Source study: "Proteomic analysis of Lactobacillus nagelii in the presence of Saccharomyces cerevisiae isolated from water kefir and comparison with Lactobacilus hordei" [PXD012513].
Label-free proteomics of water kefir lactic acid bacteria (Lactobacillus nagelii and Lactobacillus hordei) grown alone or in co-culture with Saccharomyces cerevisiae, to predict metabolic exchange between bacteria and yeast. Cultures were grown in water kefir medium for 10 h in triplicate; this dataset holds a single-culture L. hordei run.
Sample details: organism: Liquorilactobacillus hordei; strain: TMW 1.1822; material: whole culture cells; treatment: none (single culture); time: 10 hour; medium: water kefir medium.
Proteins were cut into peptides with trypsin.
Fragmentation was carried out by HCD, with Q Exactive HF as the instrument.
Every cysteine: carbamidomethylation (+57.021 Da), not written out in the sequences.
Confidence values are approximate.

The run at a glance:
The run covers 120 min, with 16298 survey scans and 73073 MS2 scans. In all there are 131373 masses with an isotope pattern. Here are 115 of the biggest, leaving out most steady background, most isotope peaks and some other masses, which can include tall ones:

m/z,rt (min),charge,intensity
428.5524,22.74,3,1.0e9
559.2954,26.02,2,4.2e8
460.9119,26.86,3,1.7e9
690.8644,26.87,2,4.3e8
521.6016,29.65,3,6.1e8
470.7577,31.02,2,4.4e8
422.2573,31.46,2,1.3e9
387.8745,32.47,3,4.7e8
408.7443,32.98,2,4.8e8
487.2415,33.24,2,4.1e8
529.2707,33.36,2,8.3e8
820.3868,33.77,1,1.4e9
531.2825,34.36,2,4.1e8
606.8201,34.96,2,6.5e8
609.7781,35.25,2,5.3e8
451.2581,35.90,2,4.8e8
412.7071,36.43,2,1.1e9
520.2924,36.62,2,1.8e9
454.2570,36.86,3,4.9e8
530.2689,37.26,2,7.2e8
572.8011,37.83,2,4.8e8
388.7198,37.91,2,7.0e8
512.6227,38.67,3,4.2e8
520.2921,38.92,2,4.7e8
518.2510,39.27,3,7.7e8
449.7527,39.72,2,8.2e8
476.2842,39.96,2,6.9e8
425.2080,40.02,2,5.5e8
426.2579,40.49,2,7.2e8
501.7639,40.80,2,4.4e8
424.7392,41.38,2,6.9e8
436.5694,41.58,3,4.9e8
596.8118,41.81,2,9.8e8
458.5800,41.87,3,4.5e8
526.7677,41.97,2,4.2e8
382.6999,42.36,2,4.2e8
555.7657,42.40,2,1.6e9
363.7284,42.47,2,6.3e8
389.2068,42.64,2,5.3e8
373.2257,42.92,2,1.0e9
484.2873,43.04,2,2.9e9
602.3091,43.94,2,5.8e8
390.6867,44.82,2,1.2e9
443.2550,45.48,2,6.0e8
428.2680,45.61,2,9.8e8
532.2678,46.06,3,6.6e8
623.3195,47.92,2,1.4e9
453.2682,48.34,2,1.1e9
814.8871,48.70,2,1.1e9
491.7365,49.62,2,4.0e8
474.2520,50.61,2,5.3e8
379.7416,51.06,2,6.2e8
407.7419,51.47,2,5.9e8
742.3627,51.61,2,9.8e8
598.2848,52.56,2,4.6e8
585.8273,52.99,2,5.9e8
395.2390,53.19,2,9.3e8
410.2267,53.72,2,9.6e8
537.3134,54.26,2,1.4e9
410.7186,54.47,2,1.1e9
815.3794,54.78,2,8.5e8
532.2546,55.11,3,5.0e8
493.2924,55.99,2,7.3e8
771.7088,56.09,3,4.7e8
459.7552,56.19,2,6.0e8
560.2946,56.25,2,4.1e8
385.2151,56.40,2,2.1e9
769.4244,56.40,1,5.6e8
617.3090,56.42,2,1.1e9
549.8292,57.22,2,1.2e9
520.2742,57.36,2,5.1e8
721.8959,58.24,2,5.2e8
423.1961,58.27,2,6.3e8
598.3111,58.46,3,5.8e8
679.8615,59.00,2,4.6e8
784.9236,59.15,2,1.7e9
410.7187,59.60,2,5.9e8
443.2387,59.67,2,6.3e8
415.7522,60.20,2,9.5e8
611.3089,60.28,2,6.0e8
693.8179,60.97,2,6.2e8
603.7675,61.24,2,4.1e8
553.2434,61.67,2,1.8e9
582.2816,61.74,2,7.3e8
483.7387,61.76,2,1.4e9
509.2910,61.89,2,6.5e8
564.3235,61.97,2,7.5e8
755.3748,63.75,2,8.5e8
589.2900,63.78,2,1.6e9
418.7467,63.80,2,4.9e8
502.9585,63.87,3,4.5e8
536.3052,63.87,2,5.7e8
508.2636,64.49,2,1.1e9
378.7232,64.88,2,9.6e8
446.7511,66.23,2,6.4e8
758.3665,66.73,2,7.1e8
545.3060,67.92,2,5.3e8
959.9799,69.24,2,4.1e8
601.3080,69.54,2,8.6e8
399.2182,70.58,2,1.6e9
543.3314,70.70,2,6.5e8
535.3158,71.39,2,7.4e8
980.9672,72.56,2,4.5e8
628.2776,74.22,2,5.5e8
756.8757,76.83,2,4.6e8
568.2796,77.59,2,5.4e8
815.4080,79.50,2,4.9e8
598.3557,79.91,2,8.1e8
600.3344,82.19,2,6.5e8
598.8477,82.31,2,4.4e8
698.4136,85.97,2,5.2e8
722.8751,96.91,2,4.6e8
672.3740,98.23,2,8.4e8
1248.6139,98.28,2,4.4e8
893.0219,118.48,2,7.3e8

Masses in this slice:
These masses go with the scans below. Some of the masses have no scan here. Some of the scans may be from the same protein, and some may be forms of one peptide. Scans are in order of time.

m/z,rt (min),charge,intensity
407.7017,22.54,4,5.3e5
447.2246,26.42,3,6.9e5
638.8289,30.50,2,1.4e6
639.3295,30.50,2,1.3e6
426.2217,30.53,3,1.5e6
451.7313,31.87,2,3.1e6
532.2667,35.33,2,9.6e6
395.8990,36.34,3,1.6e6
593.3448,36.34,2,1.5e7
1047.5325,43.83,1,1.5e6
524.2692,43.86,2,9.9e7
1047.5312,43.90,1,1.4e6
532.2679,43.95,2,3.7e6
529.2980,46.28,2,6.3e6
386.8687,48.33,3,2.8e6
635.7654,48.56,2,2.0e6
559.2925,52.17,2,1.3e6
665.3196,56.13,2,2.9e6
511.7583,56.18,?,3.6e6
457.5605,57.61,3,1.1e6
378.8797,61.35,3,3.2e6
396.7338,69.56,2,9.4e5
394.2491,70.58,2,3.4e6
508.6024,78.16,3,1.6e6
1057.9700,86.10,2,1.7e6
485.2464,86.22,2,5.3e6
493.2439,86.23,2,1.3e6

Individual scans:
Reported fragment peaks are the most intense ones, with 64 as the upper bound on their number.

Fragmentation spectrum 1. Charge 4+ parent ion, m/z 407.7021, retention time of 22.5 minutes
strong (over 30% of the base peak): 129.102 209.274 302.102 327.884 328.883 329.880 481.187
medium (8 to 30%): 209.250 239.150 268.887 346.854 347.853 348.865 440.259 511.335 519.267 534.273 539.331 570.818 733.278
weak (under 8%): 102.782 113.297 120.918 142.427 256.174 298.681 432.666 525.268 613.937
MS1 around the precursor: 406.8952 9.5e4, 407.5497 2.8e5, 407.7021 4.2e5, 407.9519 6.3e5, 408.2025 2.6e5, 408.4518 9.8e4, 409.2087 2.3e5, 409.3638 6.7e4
Proposed peptides:
#1 VRPSVKPMCEHCK	confident, 99%
Source protein: Large ribosomal subunit protein bL36 (rpmJ, A0A3Q8CS54, Liquorilactobacillus hordei)
Fragment annotation:
y1-H2O: 129.102
b2-NH3: 239.150
b2: 256.174
y6²⁺: 432.666
b4: 440.259
y7²⁺: 481.187
a5: 511.335
b9-H2O²⁺: 519.267
b5: 539.331
y5: 733.278

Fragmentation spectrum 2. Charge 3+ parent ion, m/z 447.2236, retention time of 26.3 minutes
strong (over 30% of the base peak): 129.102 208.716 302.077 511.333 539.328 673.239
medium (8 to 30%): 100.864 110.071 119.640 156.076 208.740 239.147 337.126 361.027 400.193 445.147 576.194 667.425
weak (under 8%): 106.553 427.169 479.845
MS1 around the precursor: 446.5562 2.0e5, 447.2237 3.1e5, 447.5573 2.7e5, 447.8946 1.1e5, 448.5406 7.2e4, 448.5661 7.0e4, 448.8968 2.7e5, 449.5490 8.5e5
Relative to scan 1, the neutral mass is about 288.13 Da lighter. The peaks in common include scan 1's b5. Moved by the same mass, divided by the ion's charge: that scan's y5 to 445.147 (y3 here), y7²⁺ to 337.126 (y5²⁺ here).
Proposed peptides:
#1 VRPSVKPMCEH	confident, 99%
Source protein: Large ribosomal subunit protein bL36 (rpmJ, A0A3Q8CS54, Liquorilactobacillus hordei)
Fragment annotation:
imm(H): 110.071
y1: 156.076
b2-NH3: 239.147
y5²⁺: 337.126
y3: 445.147
a5: 511.333
b5: 539.328
y4: 576.194
b6: 667.425
y5: 673.239

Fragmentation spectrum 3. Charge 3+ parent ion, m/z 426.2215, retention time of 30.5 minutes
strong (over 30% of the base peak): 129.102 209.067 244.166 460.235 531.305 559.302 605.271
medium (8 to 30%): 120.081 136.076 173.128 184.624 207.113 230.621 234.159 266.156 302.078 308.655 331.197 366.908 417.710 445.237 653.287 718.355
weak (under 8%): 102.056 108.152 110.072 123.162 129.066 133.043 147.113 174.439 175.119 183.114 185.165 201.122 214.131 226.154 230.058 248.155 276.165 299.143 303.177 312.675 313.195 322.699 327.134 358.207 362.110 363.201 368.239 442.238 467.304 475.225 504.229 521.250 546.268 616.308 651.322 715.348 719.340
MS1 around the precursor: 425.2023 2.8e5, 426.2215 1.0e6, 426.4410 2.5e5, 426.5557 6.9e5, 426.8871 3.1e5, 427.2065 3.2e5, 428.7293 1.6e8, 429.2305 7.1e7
Proposed peptides:
#1 GRVM[Oxidation]VICSNPK	confident, 99%
Source protein: Large ribosomal subunit protein bL36 (rpmJ, A0A3Q8CS54, Liquorilactobacillus hordei)
Fragment annotation:
y1-H2O: 129.102
imm(C(cam)): 133.043
y1: 147.113
b2: 214.131
y2-H2O: 226.154
b4²⁺: 230.621
y2: 244.166
b3: 313.195
y3: 358.207
int. CSN: 362.110
y4: 445.237
b4: 460.235
a5: 531.305
b5: 559.302
y5: 605.271
y6: 718.355

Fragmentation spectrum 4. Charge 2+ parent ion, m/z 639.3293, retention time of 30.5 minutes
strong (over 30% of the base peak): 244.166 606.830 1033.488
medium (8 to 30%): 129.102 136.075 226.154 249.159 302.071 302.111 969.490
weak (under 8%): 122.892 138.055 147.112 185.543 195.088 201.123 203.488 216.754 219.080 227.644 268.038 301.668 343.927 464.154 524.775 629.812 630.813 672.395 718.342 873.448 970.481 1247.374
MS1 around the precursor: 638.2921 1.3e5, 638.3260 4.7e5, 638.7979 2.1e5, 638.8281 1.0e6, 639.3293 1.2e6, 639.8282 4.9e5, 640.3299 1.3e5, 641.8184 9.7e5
Proposed peptides:
#1 GRVM[Oxidation]VICSNPK as its M+1 isotope	probable, 90%
Source protein: Large ribosomal subunit protein bL36 (rpmJ, A0A3Q8CS54, Liquorilactobacillus hordei)
Fragment annotation:
y1-H2O: 129.102
y1: 147.112
y2-H2O: 226.154
y2: 244.166
precursor-CH4SO²⁺: 606.830
b9-CH4SO: 969.490
b9: 1033.488

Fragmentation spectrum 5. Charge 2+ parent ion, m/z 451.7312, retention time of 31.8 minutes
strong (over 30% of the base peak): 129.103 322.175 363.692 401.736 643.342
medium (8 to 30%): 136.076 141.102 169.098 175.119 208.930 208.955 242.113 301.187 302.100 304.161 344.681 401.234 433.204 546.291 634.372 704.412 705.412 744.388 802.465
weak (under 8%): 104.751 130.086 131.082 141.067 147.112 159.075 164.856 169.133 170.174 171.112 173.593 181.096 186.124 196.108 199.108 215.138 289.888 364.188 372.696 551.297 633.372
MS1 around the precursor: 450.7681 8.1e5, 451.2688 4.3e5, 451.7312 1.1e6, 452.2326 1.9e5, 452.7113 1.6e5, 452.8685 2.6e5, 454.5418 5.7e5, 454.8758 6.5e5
Proposed peptides:
#1 GTTPLEER	confident, 99%
Source protein: asparagine synthase (glutamine-hydrolyzing) (BSQ49_09760, A0A3Q8CDM3, Liquorilactobacillus hordei)
Fragment annotation:
a2: 131.082
b2-H2O: 141.067
b2: 159.075
int. TP-CO: 171.112
y1: 175.119
int. TP-H2O: 181.096
int. TP: 199.108
b3-H2O: 242.113
y2: 304.161
y5²⁺: 322.175
y6-H2O²⁺: 363.692
y6-NH3²⁺: 364.188
y6²⁺: 372.696
y3: 433.204
y4: 546.291
y5: 643.342
y6: 744.388

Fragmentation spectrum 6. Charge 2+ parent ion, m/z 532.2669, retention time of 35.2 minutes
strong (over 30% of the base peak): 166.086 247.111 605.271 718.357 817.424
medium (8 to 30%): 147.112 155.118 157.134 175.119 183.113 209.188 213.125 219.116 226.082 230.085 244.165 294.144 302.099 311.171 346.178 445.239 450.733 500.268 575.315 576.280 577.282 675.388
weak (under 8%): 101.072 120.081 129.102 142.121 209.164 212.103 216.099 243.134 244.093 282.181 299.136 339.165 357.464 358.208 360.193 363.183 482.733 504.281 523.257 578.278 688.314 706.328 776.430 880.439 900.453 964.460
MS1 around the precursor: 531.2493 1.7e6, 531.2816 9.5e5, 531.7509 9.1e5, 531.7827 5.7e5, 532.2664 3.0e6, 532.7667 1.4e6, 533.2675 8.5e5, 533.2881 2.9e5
Relative to scan 3, this peptide measures about 213.12 Da lighter. Shared peaks include that scan's y1, y2, y3, y4, y5 and y6. Moved by the same mass: that scan's b4 to 247.111 (b2 here), b5 to 346.178 (b3 here).
Proposed peptides:
#1 VM[Oxidation]VICSNPK	confident, 99%
Source protein: Large ribosomal subunit protein bL36 (rpmJ, A0A3Q8CS54, Liquorilactobacillus hordei)
Fragment annotation:
y1-H2O: 129.102
y1: 147.112
b2-CH4SO: 183.113
int. NP: 212.103
a2: 219.116
y2: 244.165
b2: 247.111
b3-CH4SO: 282.181
int. SNP: 299.136
b3: 346.178
y3: 358.208
int. M[Oxidation]VI: 360.193
y4: 445.239
y8-CH4SO²⁺: 450.733
y8²⁺: 482.733
precursor-CH4SO²⁺: 500.268
precursor-H2O²⁺: 523.257
y5: 605.271
b6-H2O: 688.314
b6: 706.328
y6: 718.357
y7: 817.424
y8: 964.460

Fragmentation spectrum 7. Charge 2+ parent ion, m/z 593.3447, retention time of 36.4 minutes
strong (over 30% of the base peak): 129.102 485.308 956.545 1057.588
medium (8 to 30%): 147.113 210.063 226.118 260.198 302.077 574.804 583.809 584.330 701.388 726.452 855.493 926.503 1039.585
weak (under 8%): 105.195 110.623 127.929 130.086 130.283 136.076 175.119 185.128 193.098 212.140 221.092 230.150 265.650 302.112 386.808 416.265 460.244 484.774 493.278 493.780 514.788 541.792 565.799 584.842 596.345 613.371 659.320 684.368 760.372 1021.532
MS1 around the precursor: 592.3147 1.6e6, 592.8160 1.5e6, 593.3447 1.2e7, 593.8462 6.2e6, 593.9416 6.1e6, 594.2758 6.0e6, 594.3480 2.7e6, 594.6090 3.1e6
Proposed peptides:
#1 KTTELQPQLK	confident, 99%
Source protein: Membrane protein insertase YidC (yidC, A0A3Q8CAT5, Liquorilactobacillus hordei)
Fragment annotation:
y1-H2O: 129.102
y1-NH3: 130.086
y1: 147.113
b2-H2O: 212.140
int. QP: 226.118
b2: 230.150
y2: 260.198
b4: 460.244
y4: 485.308
precursor-NH3²⁺: 584.842
y5-NH3: 596.345
y5: 613.371
b6-NH3: 684.368
b6: 701.388
y6: 726.452
y7: 855.493
b8: 926.503
y8: 956.545
b9: 1039.585
y9: 1057.588

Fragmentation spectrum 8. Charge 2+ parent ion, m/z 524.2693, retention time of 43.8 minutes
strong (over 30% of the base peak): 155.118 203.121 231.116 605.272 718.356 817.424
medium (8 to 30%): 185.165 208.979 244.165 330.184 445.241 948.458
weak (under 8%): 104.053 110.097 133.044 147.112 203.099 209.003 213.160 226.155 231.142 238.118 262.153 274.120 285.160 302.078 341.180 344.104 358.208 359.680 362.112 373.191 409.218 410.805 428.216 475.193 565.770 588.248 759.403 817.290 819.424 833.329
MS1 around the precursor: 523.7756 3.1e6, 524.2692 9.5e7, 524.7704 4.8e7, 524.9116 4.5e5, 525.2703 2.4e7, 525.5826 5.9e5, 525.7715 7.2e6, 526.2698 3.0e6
Against scan 6, this peptide measures about 16.00 Da lighter. Recurring here: scan 6's y1, y2, y3, y4, y5, y6 and y7. Shifted by that mass: that scan's b2 to 231.116, b3 to 330.184, y8 to 948.458.
Proposed peptides:
#1 VMVICSNPK	confident, 99%
Source protein: Large ribosomal subunit protein bL36 (rpmJ, A0A3Q8CS54, Liquorilactobacillus hordei)
Fragment annotation:
imm(M): 104.053
imm(C(cam)): 133.044
y1: 147.112
int. VI-CO: 185.165
a2: 203.121
int. VI: 213.160
y2-H2O: 226.155
b2: 231.116
y2: 244.165
int. IC: 274.120
b3: 330.184
y3-NH3: 341.180
int. CSN-H2O: 344.104
y3: 358.208
y6²⁺: 359.680
int. CSN: 362.112
int. VIC: 373.191
y7²⁺: 409.218
y4-NH3: 428.216
y4: 445.241
y5-NH3: 588.248
y5: 605.272
y6: 718.356
y7: 817.424
y8: 948.458

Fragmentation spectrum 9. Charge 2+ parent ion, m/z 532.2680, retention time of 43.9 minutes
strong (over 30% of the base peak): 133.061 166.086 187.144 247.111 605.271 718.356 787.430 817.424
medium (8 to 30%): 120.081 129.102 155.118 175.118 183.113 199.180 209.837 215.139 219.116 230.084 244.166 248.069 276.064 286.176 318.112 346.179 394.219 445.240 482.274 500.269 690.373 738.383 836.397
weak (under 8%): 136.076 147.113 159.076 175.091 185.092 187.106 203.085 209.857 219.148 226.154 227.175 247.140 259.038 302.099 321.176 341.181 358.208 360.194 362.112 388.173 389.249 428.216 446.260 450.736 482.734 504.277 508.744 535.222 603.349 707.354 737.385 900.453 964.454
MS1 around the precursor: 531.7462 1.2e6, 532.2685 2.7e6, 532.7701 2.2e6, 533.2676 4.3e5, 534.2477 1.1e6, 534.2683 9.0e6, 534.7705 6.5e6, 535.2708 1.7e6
The same precursor as scan 6, but 9 min later. Shared peaks include scan 6's y2, y3, y4, y5, y6, y7, y8 and y8²⁺.
Proposed peptides:
#1 VM[Oxidation]VICSNPK	confident, 99%
Source protein: Large ribosomal subunit protein bL36 (rpmJ, A0A3Q8CS54, Liquorilactobacillus hordei)
Fragment annotation:
y1-H2O: 129.102
y1: 147.113
b2-CH4SO: 183.113
a2: 219.116
y2-H2O: 226.154
y2: 244.166
b2: 247.111
y3-NH3: 341.181
b3: 346.179
y3: 358.208
int. M[Oxidation]VI: 360.194
int. CSN: 362.112
y4-NH3: 428.216
y4: 445.240
y8-CH4SO²⁺: 450.736
y8²⁺: 482.734
precursor-CH4SO²⁺: 500.269
y5: 605.271
y6: 718.356
y7: 817.424
y8: 964.454

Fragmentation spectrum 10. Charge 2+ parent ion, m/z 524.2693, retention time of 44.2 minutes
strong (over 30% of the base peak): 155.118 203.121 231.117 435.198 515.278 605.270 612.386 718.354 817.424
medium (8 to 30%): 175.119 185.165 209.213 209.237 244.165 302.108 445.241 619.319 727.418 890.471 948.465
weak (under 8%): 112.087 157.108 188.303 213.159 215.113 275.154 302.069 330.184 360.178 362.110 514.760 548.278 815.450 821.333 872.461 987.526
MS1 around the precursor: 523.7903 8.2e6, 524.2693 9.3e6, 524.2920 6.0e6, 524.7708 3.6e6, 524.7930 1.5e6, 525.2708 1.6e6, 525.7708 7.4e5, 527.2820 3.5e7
The same precursor as scan 8 and at about the same time. Recurring here: scan 8's b2, b3, y2, y4, y5, y6, y7 and y8.
Proposed peptides:
#1 VMVICSNPK	confident, 99%
Source protein: Large ribosomal subunit protein bL36 (rpmJ, A0A3Q8CS54, Liquorilactobacillus hordei)
Fragment annotation:
int. VI-CO: 185.165
a2: 203.121
int. VI: 213.159
b2: 231.117
y2: 244.165
b3: 330.184
int. CSN: 362.110
y4: 445.241
y5: 605.270
y6: 718.354
y7: 817.424
y8: 948.465
Likely interfering peptide: RYDLAPVGR/2 at m/z 523.79, with y1 175.119, b3 435.198, y6 612.386, b5 619.319, b8 872.461, y8 890.471

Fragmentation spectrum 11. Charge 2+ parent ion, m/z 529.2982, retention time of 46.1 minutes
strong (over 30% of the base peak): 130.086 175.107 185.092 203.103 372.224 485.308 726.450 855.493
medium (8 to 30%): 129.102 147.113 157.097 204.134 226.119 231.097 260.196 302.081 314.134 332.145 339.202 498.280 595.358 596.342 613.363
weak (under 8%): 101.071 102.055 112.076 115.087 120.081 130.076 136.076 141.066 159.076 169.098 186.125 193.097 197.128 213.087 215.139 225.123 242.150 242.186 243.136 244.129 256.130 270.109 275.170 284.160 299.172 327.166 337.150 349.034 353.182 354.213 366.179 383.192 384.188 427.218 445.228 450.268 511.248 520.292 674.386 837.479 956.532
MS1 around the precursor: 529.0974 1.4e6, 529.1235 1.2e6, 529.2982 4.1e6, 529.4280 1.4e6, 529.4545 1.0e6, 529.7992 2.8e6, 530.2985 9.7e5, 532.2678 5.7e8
Compared with scan 7, the neutral mass is about 128.09 Da lighter. Recurring here: that scan's y1, y2, y4, y5, y6, y7 and y8. Moved by the same mass: scan 7's b4 to 332.145 (b3 here).
Proposed peptides:
#1 TTELQPQLK	confident, 99%
Source protein: Membrane protein insertase YidC (yidC, A0A3Q8CAT5, Liquorilactobacillus hordei)
Fragment annotation:
imm(Q): 101.071
imm(E): 102.055
y1-H2O: 129.102
y1-NH3: 130.086
y1: 147.113
a2: 175.107
b2-H2O: 185.092
b2: 203.103
int. TE-H2O: 213.087
int. EL-CO: 215.139
int. EL-H2O: 225.123
int. QP: 226.119
int. TE: 231.097
int. LQ: 242.150
y2-H2O: 242.186
int. EL: 243.136
y2: 260.196
b3-H2O: 314.134
b3: 332.145
int. LQP: 339.202
b4-H2O: 427.218
b4: 445.228
y4: 485.308
precursor-H2O²⁺: 520.292
y5-NH3: 596.342
y5: 613.363
y6: 726.450
y7-H2O: 837.479
y7: 855.493
y8: 956.532

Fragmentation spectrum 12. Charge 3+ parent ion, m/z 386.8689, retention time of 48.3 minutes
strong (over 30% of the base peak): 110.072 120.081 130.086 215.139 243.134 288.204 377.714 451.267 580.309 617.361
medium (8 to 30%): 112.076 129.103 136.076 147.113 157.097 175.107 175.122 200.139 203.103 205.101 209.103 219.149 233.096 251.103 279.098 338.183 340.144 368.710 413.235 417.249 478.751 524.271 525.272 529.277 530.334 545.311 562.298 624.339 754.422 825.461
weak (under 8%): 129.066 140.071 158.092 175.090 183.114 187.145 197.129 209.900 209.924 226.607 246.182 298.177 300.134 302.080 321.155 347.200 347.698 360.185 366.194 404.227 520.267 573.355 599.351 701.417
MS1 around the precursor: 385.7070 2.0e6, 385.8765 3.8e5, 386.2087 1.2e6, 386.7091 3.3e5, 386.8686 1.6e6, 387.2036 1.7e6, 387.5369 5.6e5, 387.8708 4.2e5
Proposed peptides:
#1 TTMAHSLELR	confident, 99%
Source protein: asparagine synthase (glutamine-hydrolyzing) (BSQ49_09760, A0A3Q8CDM3, Liquorilactobacillus hordei)
Fragment annotation:
imm(H): 110.072
y1-NH3: 158.092
a2: 175.107
y1: 175.122
b2: 203.103
y2: 288.204
int. HSL: 338.183
int. MAH: 340.144
y6-H2O²⁺: 368.710
y6²⁺: 377.714
y7-H2O²⁺: 404.227
y7²⁺: 413.235
y3: 417.249
y8²⁺: 478.751
y9-H2O²⁺: 520.267
y9²⁺: 529.277
y4: 530.334
y5-H2O: 599.351
y5: 617.361
y6: 754.422
y7: 825.461

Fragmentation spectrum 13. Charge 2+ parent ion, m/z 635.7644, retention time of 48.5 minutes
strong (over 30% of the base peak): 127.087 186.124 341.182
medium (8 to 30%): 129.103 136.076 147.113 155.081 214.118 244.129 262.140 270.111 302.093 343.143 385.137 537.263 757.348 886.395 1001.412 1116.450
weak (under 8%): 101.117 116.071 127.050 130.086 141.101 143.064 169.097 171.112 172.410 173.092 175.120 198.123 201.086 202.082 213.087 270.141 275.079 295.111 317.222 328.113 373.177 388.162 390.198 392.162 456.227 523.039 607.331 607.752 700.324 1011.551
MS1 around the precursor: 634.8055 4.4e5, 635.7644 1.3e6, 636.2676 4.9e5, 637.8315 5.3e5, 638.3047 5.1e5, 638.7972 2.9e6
Proposed peptides:
#1 GPDDEGYFQDK	confident, 99%
Source protein: asparagine synthase (glutamine-hydrolyzing) (BSQ49_09760, A0A3Q8CDM3, Liquorilactobacillus hordei)
Fragment annotation:
a2: 127.087
y1-H2O: 129.103
y1-NH3: 130.086
imm(Y): 136.076
y1: 147.113
b2: 155.081
int. PD: 213.087
y2-H2O: 244.129
y2: 262.140
b3: 270.111
int. PDD: 328.113
y3-NH3: 373.177
b4: 385.137
y3: 390.198
y4: 537.263
y5: 700.324
y6: 757.348
y7: 886.395
y8: 1001.412
y9: 1116.450

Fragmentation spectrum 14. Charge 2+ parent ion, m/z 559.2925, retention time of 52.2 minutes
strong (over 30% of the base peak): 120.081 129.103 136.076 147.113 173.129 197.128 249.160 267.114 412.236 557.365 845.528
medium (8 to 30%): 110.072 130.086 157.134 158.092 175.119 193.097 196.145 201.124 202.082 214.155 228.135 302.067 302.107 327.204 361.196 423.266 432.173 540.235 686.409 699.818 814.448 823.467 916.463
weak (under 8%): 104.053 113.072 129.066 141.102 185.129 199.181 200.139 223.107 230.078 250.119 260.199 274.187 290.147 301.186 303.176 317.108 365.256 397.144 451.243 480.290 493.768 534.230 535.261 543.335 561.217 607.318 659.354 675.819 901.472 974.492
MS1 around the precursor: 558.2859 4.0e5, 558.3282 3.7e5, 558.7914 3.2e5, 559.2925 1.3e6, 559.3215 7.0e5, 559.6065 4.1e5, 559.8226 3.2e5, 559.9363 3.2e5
Proposed peptides:
#1 MYHEPLSLK	likely, 75%
Source protein: asparagine synthase (glutamine-hydrolyzing) (BSQ49_09760, A0A3Q8CDM3, Liquorilactobacillus hordei), if the peptide is right
Fragment annotation:
imm(M): 104.053
imm(H): 110.072
y1-H2O: 129.103
y1-NH3: 130.086
imm(Y): 136.076
y1: 147.113
y2: 260.199
a2: 267.114
y7²⁺: 412.236
b3: 432.173
y8²⁺: 493.768
y5: 557.365
b4: 561.217
y6: 686.409
y7: 823.467

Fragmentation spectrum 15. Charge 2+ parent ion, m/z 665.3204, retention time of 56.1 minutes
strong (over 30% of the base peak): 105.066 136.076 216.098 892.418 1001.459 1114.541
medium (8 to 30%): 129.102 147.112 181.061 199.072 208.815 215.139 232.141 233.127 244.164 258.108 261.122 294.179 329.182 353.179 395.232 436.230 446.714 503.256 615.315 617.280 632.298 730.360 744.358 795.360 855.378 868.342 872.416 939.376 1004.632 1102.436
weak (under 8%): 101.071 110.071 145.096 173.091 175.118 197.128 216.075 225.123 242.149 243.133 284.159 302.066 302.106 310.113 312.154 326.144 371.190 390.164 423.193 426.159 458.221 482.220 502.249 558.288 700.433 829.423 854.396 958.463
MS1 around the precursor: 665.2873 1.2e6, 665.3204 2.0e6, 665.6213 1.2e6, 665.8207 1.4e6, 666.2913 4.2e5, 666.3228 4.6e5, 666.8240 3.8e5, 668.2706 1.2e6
Proposed peptides:
#1 SQLEQEGYTFK	confident, 99%
Source protein: asparagine synthase (glutamine-hydrolyzing) (BSQ49_09760, A0A3Q8CDM3, Liquorilactobacillus hordei)
Fragment annotation:
imm(Q): 101.071
y1-H2O: 129.102
imm(Y): 136.076
y1: 147.112
b2-NH3: 199.072
int. LE-CO: 215.139
b2: 216.098
int. LE-H2O: 225.123
int. QL: 242.149
int. LE: 243.133
int. EQ: 258.108
y2: 294.179
b3-NH3: 312.154
b3: 329.182
int. QLE: 371.190
y3: 395.232
b4: 458.221
y4: 558.288
y5: 615.315
y6: 744.358
y7-H2O: 854.396
y7-NH3: 855.378
y7: 872.416
y8: 1001.459
y9: 1114.541

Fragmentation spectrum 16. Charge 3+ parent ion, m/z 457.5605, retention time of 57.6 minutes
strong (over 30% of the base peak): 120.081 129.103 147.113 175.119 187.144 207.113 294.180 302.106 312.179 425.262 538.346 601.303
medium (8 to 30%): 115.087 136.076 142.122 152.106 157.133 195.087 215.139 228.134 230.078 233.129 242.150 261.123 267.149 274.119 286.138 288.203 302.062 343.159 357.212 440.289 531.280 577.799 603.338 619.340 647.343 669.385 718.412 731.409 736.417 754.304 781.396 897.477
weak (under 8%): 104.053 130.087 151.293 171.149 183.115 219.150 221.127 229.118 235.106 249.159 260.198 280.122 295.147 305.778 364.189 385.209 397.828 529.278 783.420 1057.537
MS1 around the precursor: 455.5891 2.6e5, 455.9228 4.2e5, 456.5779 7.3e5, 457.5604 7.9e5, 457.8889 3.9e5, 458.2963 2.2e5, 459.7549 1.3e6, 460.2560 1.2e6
Proposed peptides:
#1 INDMNNMIIHR	confident, 99%
Source protein: asparagine synthase (glutamine-hydrolyzing) (BSQ49_09760, A0A3Q8CDM3, Liquorilactobacillus hordei)
Fragment annotation:
imm(M): 104.053
y1: 175.119
b2: 228.134
y2-NH3: 295.147
y2: 312.179
b3: 343.159
y3: 425.262
y4: 538.346
y5: 669.385
y6: 783.420
y7: 897.477

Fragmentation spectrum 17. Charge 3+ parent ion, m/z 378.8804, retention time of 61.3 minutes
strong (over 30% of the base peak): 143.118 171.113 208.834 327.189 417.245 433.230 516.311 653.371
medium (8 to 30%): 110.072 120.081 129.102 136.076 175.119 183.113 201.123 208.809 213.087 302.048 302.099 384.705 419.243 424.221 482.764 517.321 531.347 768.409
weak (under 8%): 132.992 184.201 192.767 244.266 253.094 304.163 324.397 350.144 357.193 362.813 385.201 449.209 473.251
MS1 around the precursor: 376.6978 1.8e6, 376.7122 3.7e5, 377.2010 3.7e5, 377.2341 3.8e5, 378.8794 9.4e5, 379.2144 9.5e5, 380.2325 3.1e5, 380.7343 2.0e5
Proposed peptides:
#1 GLVPDHVLER	confident, 99%
Source protein: asparagine synthase (glutamine-hydrolyzing) (BSQ49_09760, A0A3Q8CDM3, Liquorilactobacillus hordei)
Fragment annotation:
imm(H): 110.072
a2: 143.118
b2: 171.113
y1: 175.119
int. PD: 213.087
int. DH: 253.094
y2: 304.163
y5²⁺: 327.189
int. PDH: 350.144
y6²⁺: 384.705
y3: 417.245
y7-H2O²⁺: 424.221
y7²⁺: 433.230
y8²⁺: 482.764
y4: 516.311
y5: 653.371
y6: 768.409

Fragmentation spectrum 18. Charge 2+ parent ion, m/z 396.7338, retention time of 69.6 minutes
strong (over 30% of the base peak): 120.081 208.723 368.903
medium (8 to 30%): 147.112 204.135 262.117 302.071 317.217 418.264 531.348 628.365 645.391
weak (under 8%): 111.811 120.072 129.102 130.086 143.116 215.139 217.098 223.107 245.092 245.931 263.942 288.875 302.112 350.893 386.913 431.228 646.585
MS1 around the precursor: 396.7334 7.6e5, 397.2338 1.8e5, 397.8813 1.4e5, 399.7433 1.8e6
Proposed peptides:
#1 FNLTLGK	confident, 99%
Source protein: ABC transporter ATP-binding protein (BSQ49_00255, A0A3Q8CRW8, Liquorilactobacillus hordei)
Fragment annotation:
imm(F): 120.081
y1-H2O: 129.102
y1-NH3: 130.086
y1: 147.112
y2: 204.135
int. LT: 215.139
b2-NH3: 245.092
b2: 262.117
y3: 317.217
y4: 418.264
y5: 531.348
y6-NH3: 628.365
y6: 645.391

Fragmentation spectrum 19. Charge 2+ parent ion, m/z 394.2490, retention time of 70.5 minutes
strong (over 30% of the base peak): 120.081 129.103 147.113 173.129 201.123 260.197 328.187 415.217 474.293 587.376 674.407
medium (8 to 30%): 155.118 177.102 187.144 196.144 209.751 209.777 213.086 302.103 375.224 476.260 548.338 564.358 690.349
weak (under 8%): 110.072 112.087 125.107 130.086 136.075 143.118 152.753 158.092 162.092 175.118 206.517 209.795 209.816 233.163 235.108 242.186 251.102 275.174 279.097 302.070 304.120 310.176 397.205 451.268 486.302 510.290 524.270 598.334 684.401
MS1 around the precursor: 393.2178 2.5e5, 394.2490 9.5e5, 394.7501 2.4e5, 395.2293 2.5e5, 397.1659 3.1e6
Proposed peptides:
#1 LSIVDIK	confident, 99%
Source protein: asparagine synthase (glutamine-hydrolyzing) (BSQ49_09760, A0A3Q8CDM3, Liquorilactobacillus hordei)
Fragment annotation:
y1-H2O: 129.103
y1-NH3: 130.086
y1: 147.113
a2: 173.129
b2: 201.123
y2-H2O: 242.186
y2: 260.197
int. IVD: 328.187
y3: 375.224
int. SIVD: 415.217
y4: 474.293
b5-H2O: 510.290
y5: 587.376
y6: 674.407

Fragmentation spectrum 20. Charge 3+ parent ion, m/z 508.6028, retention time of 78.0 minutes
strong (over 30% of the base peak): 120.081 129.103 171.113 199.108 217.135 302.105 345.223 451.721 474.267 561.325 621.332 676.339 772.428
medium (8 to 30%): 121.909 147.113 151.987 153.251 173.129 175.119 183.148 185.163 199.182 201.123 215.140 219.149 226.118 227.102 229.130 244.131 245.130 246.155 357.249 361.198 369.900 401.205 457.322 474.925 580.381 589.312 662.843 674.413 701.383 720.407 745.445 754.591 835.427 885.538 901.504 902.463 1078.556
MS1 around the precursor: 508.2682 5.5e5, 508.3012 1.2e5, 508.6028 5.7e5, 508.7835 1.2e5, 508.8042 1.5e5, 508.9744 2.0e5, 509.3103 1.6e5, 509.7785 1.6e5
Proposed peptides:
#1 TPFVDKDVFEVAR as its M+1 isotope	confident, 99%
Source protein: asparagine synthase (glutamine-hydrolyzing) (BSQ49_09760, A0A3Q8CDM3, Liquorilactobacillus hordei)
Fragment annotation:
imm(F): 120.081
a2: 171.113
y1: 175.119
b2: 199.108
y2-NH3: 229.130
y2: 246.155
y3: 345.223
y4: 474.267
y10²⁺: 589.312
y5: 621.332
y11²⁺: 662.843
y6: 720.407
y7: 835.427
b8: 902.463
y9: 1078.556

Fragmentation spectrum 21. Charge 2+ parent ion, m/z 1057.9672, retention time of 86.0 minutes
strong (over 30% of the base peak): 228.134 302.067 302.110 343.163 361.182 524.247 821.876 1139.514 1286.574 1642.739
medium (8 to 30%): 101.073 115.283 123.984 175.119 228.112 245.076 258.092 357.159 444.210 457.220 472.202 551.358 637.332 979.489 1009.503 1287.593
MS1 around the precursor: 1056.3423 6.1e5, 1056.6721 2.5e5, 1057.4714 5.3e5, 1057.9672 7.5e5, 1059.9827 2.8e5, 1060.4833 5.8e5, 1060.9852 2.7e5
Proposed peptides: no peptide assigned

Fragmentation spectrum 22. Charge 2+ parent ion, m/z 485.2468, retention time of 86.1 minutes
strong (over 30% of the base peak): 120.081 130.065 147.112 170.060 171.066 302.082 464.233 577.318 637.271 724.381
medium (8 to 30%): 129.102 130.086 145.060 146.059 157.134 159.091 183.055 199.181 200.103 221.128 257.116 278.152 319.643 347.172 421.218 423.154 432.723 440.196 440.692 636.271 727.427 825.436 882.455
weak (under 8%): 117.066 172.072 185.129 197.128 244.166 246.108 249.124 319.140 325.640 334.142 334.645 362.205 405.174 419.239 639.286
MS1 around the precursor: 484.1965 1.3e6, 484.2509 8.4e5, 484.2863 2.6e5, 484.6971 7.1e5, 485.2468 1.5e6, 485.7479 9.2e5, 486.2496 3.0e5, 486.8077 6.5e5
Proposed peptides:
#1 SGTFLWMK	confident, 99%
Source protein: Membrane protein insertase YidC (yidC, A0A3Q8CAT5, Liquorilactobacillus hordei)
Fragment annotation:
a2: 117.066
imm(F): 120.081
y1-H2O: 129.102
y1-NH3: 130.086
b2: 145.060
y1: 147.112
imm(W): 159.091
b3: 246.108
y2: 278.152
int. TFL: 362.205
y7-H2O²⁺: 432.723
y3: 464.233
y4: 577.318
y5: 724.381
y6: 825.436
y7: 882.455

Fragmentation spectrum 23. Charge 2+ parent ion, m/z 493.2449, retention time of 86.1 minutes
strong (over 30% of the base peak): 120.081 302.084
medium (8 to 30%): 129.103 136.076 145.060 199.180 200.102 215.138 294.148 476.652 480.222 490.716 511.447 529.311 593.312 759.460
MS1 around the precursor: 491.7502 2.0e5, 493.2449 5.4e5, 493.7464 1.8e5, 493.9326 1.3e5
Relative to scan 22, the neutral mass is about 16.00 Da heavier. Recurring here: that scan's b2. Shifted by that mass: that scan's y2 to 294.148, y3 to 480.222, y4 to 593.312.
Proposed peptides:
#1 SGTFLWM[Oxidation]K	confident, 99%
Source protein: Membrane protein insertase YidC (yidC, A0A3Q8CAT5, Liquorilactobacillus hordei)
Fragment annotation:
imm(F): 120.081
y1-H2O: 129.103
b2: 145.060
y2: 294.148
y3: 480.222
y4-CH4SO: 529.311
y4: 593.312

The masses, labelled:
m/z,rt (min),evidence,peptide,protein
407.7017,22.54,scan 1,VRPSVKPMCEHCK,rpmJ
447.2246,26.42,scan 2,VRPSVKPMCEH,rpmJ
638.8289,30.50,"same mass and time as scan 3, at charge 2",GRVM[Oxidation]VICSNPK,rpmJ
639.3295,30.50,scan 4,GRVM[Oxidation]VICSNPK as its M+1 isotope,rpmJ
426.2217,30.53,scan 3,GRVM[Oxidation]VICSNPK,rpmJ
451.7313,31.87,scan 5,GTTPLEER,asparagine synthase (glutamine-hydrolyzing) (A0A3Q8CDM3)
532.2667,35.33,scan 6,VM[Oxidation]VICSNPK,rpmJ
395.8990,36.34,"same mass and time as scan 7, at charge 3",KTTELQPQLK,yidC
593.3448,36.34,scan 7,KTTELQPQLK,yidC
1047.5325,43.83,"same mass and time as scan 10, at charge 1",VMVICSNPK,rpmJ
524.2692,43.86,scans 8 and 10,VMVICSNPK,rpmJ
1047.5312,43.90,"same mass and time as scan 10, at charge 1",VMVICSNPK,rpmJ
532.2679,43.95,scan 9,VM[Oxidation]VICSNPK,rpmJ
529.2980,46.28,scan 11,TTELQPQLK,yidC
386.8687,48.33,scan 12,TTMAHSLELR,asparagine synthase (glutamine-hydrolyzing) (A0A3Q8CDM3)
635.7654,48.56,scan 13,GPDDEGYFQDK,asparagine synthase (glutamine-hydrolyzing) (A0A3Q8CDM3)
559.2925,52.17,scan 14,MYHEPLSLK (uncertain),"asparagine synthase (glutamine-hydrolyzing) (A0A3Q8CDM3), if the peptide is right"
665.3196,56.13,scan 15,SQLEQEGYTFK,asparagine synthase (glutamine-hydrolyzing) (A0A3Q8CDM3)
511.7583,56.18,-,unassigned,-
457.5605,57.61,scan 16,INDMNNMIIHR,asparagine synthase (glutamine-hydrolyzing) (A0A3Q8CDM3)
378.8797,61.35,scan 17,GLVPDHVLER,asparagine synthase (glutamine-hydrolyzing) (A0A3Q8CDM3)
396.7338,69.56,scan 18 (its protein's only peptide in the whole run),FNLTLGK,ABC transporter ATP-binding protein (A0A3Q8CRW8) (rests on one peptide)
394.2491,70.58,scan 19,LSIVDIK,asparagine synthase (glutamine-hydrolyzing) (A0A3Q8CDM3)
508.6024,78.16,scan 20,TPFVDKDVFEVAR as its M+1 isotope,asparagine synthase (glutamine-hydrolyzing) (A0A3Q8CDM3)
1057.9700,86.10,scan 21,unassigned,-
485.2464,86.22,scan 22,SGTFLWMK,yidC
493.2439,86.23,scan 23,SGTFLWM[Oxidation]K,yidC

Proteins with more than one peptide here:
- Scans 1, 2, 3, 4, 6, 8, 9 and 10: 4 peptides of Large ribosomal subunit protein bL36 (rpmJ, A0A3Q8CS54, Liquorilactobacillus hordei). These scans cover residues 3-15 and 21-31 of its 37 residues.
- Scans 5, 12, 13, 15, 16, 17, 19 and 20: 8 peptides of asparagine synthase (glutamine-hydrolyzing) (BSQ49_09760, A0A3Q8CDM3, Liquorilactobacillus hordei). These scans cover residues 22-43, 52-58, 87-97, 413-420, 486-508 and 531-540 of its 612 residues. Scan 14 may belong here too.
- Scans 7, 11, 22 and 23: 3 peptides of Membrane protein insertase YidC (yidC, A0A3Q8CAT5, Liquorilactobacillus hordei). These scans cover residues 87-96 and 157-164 of its 277 residues.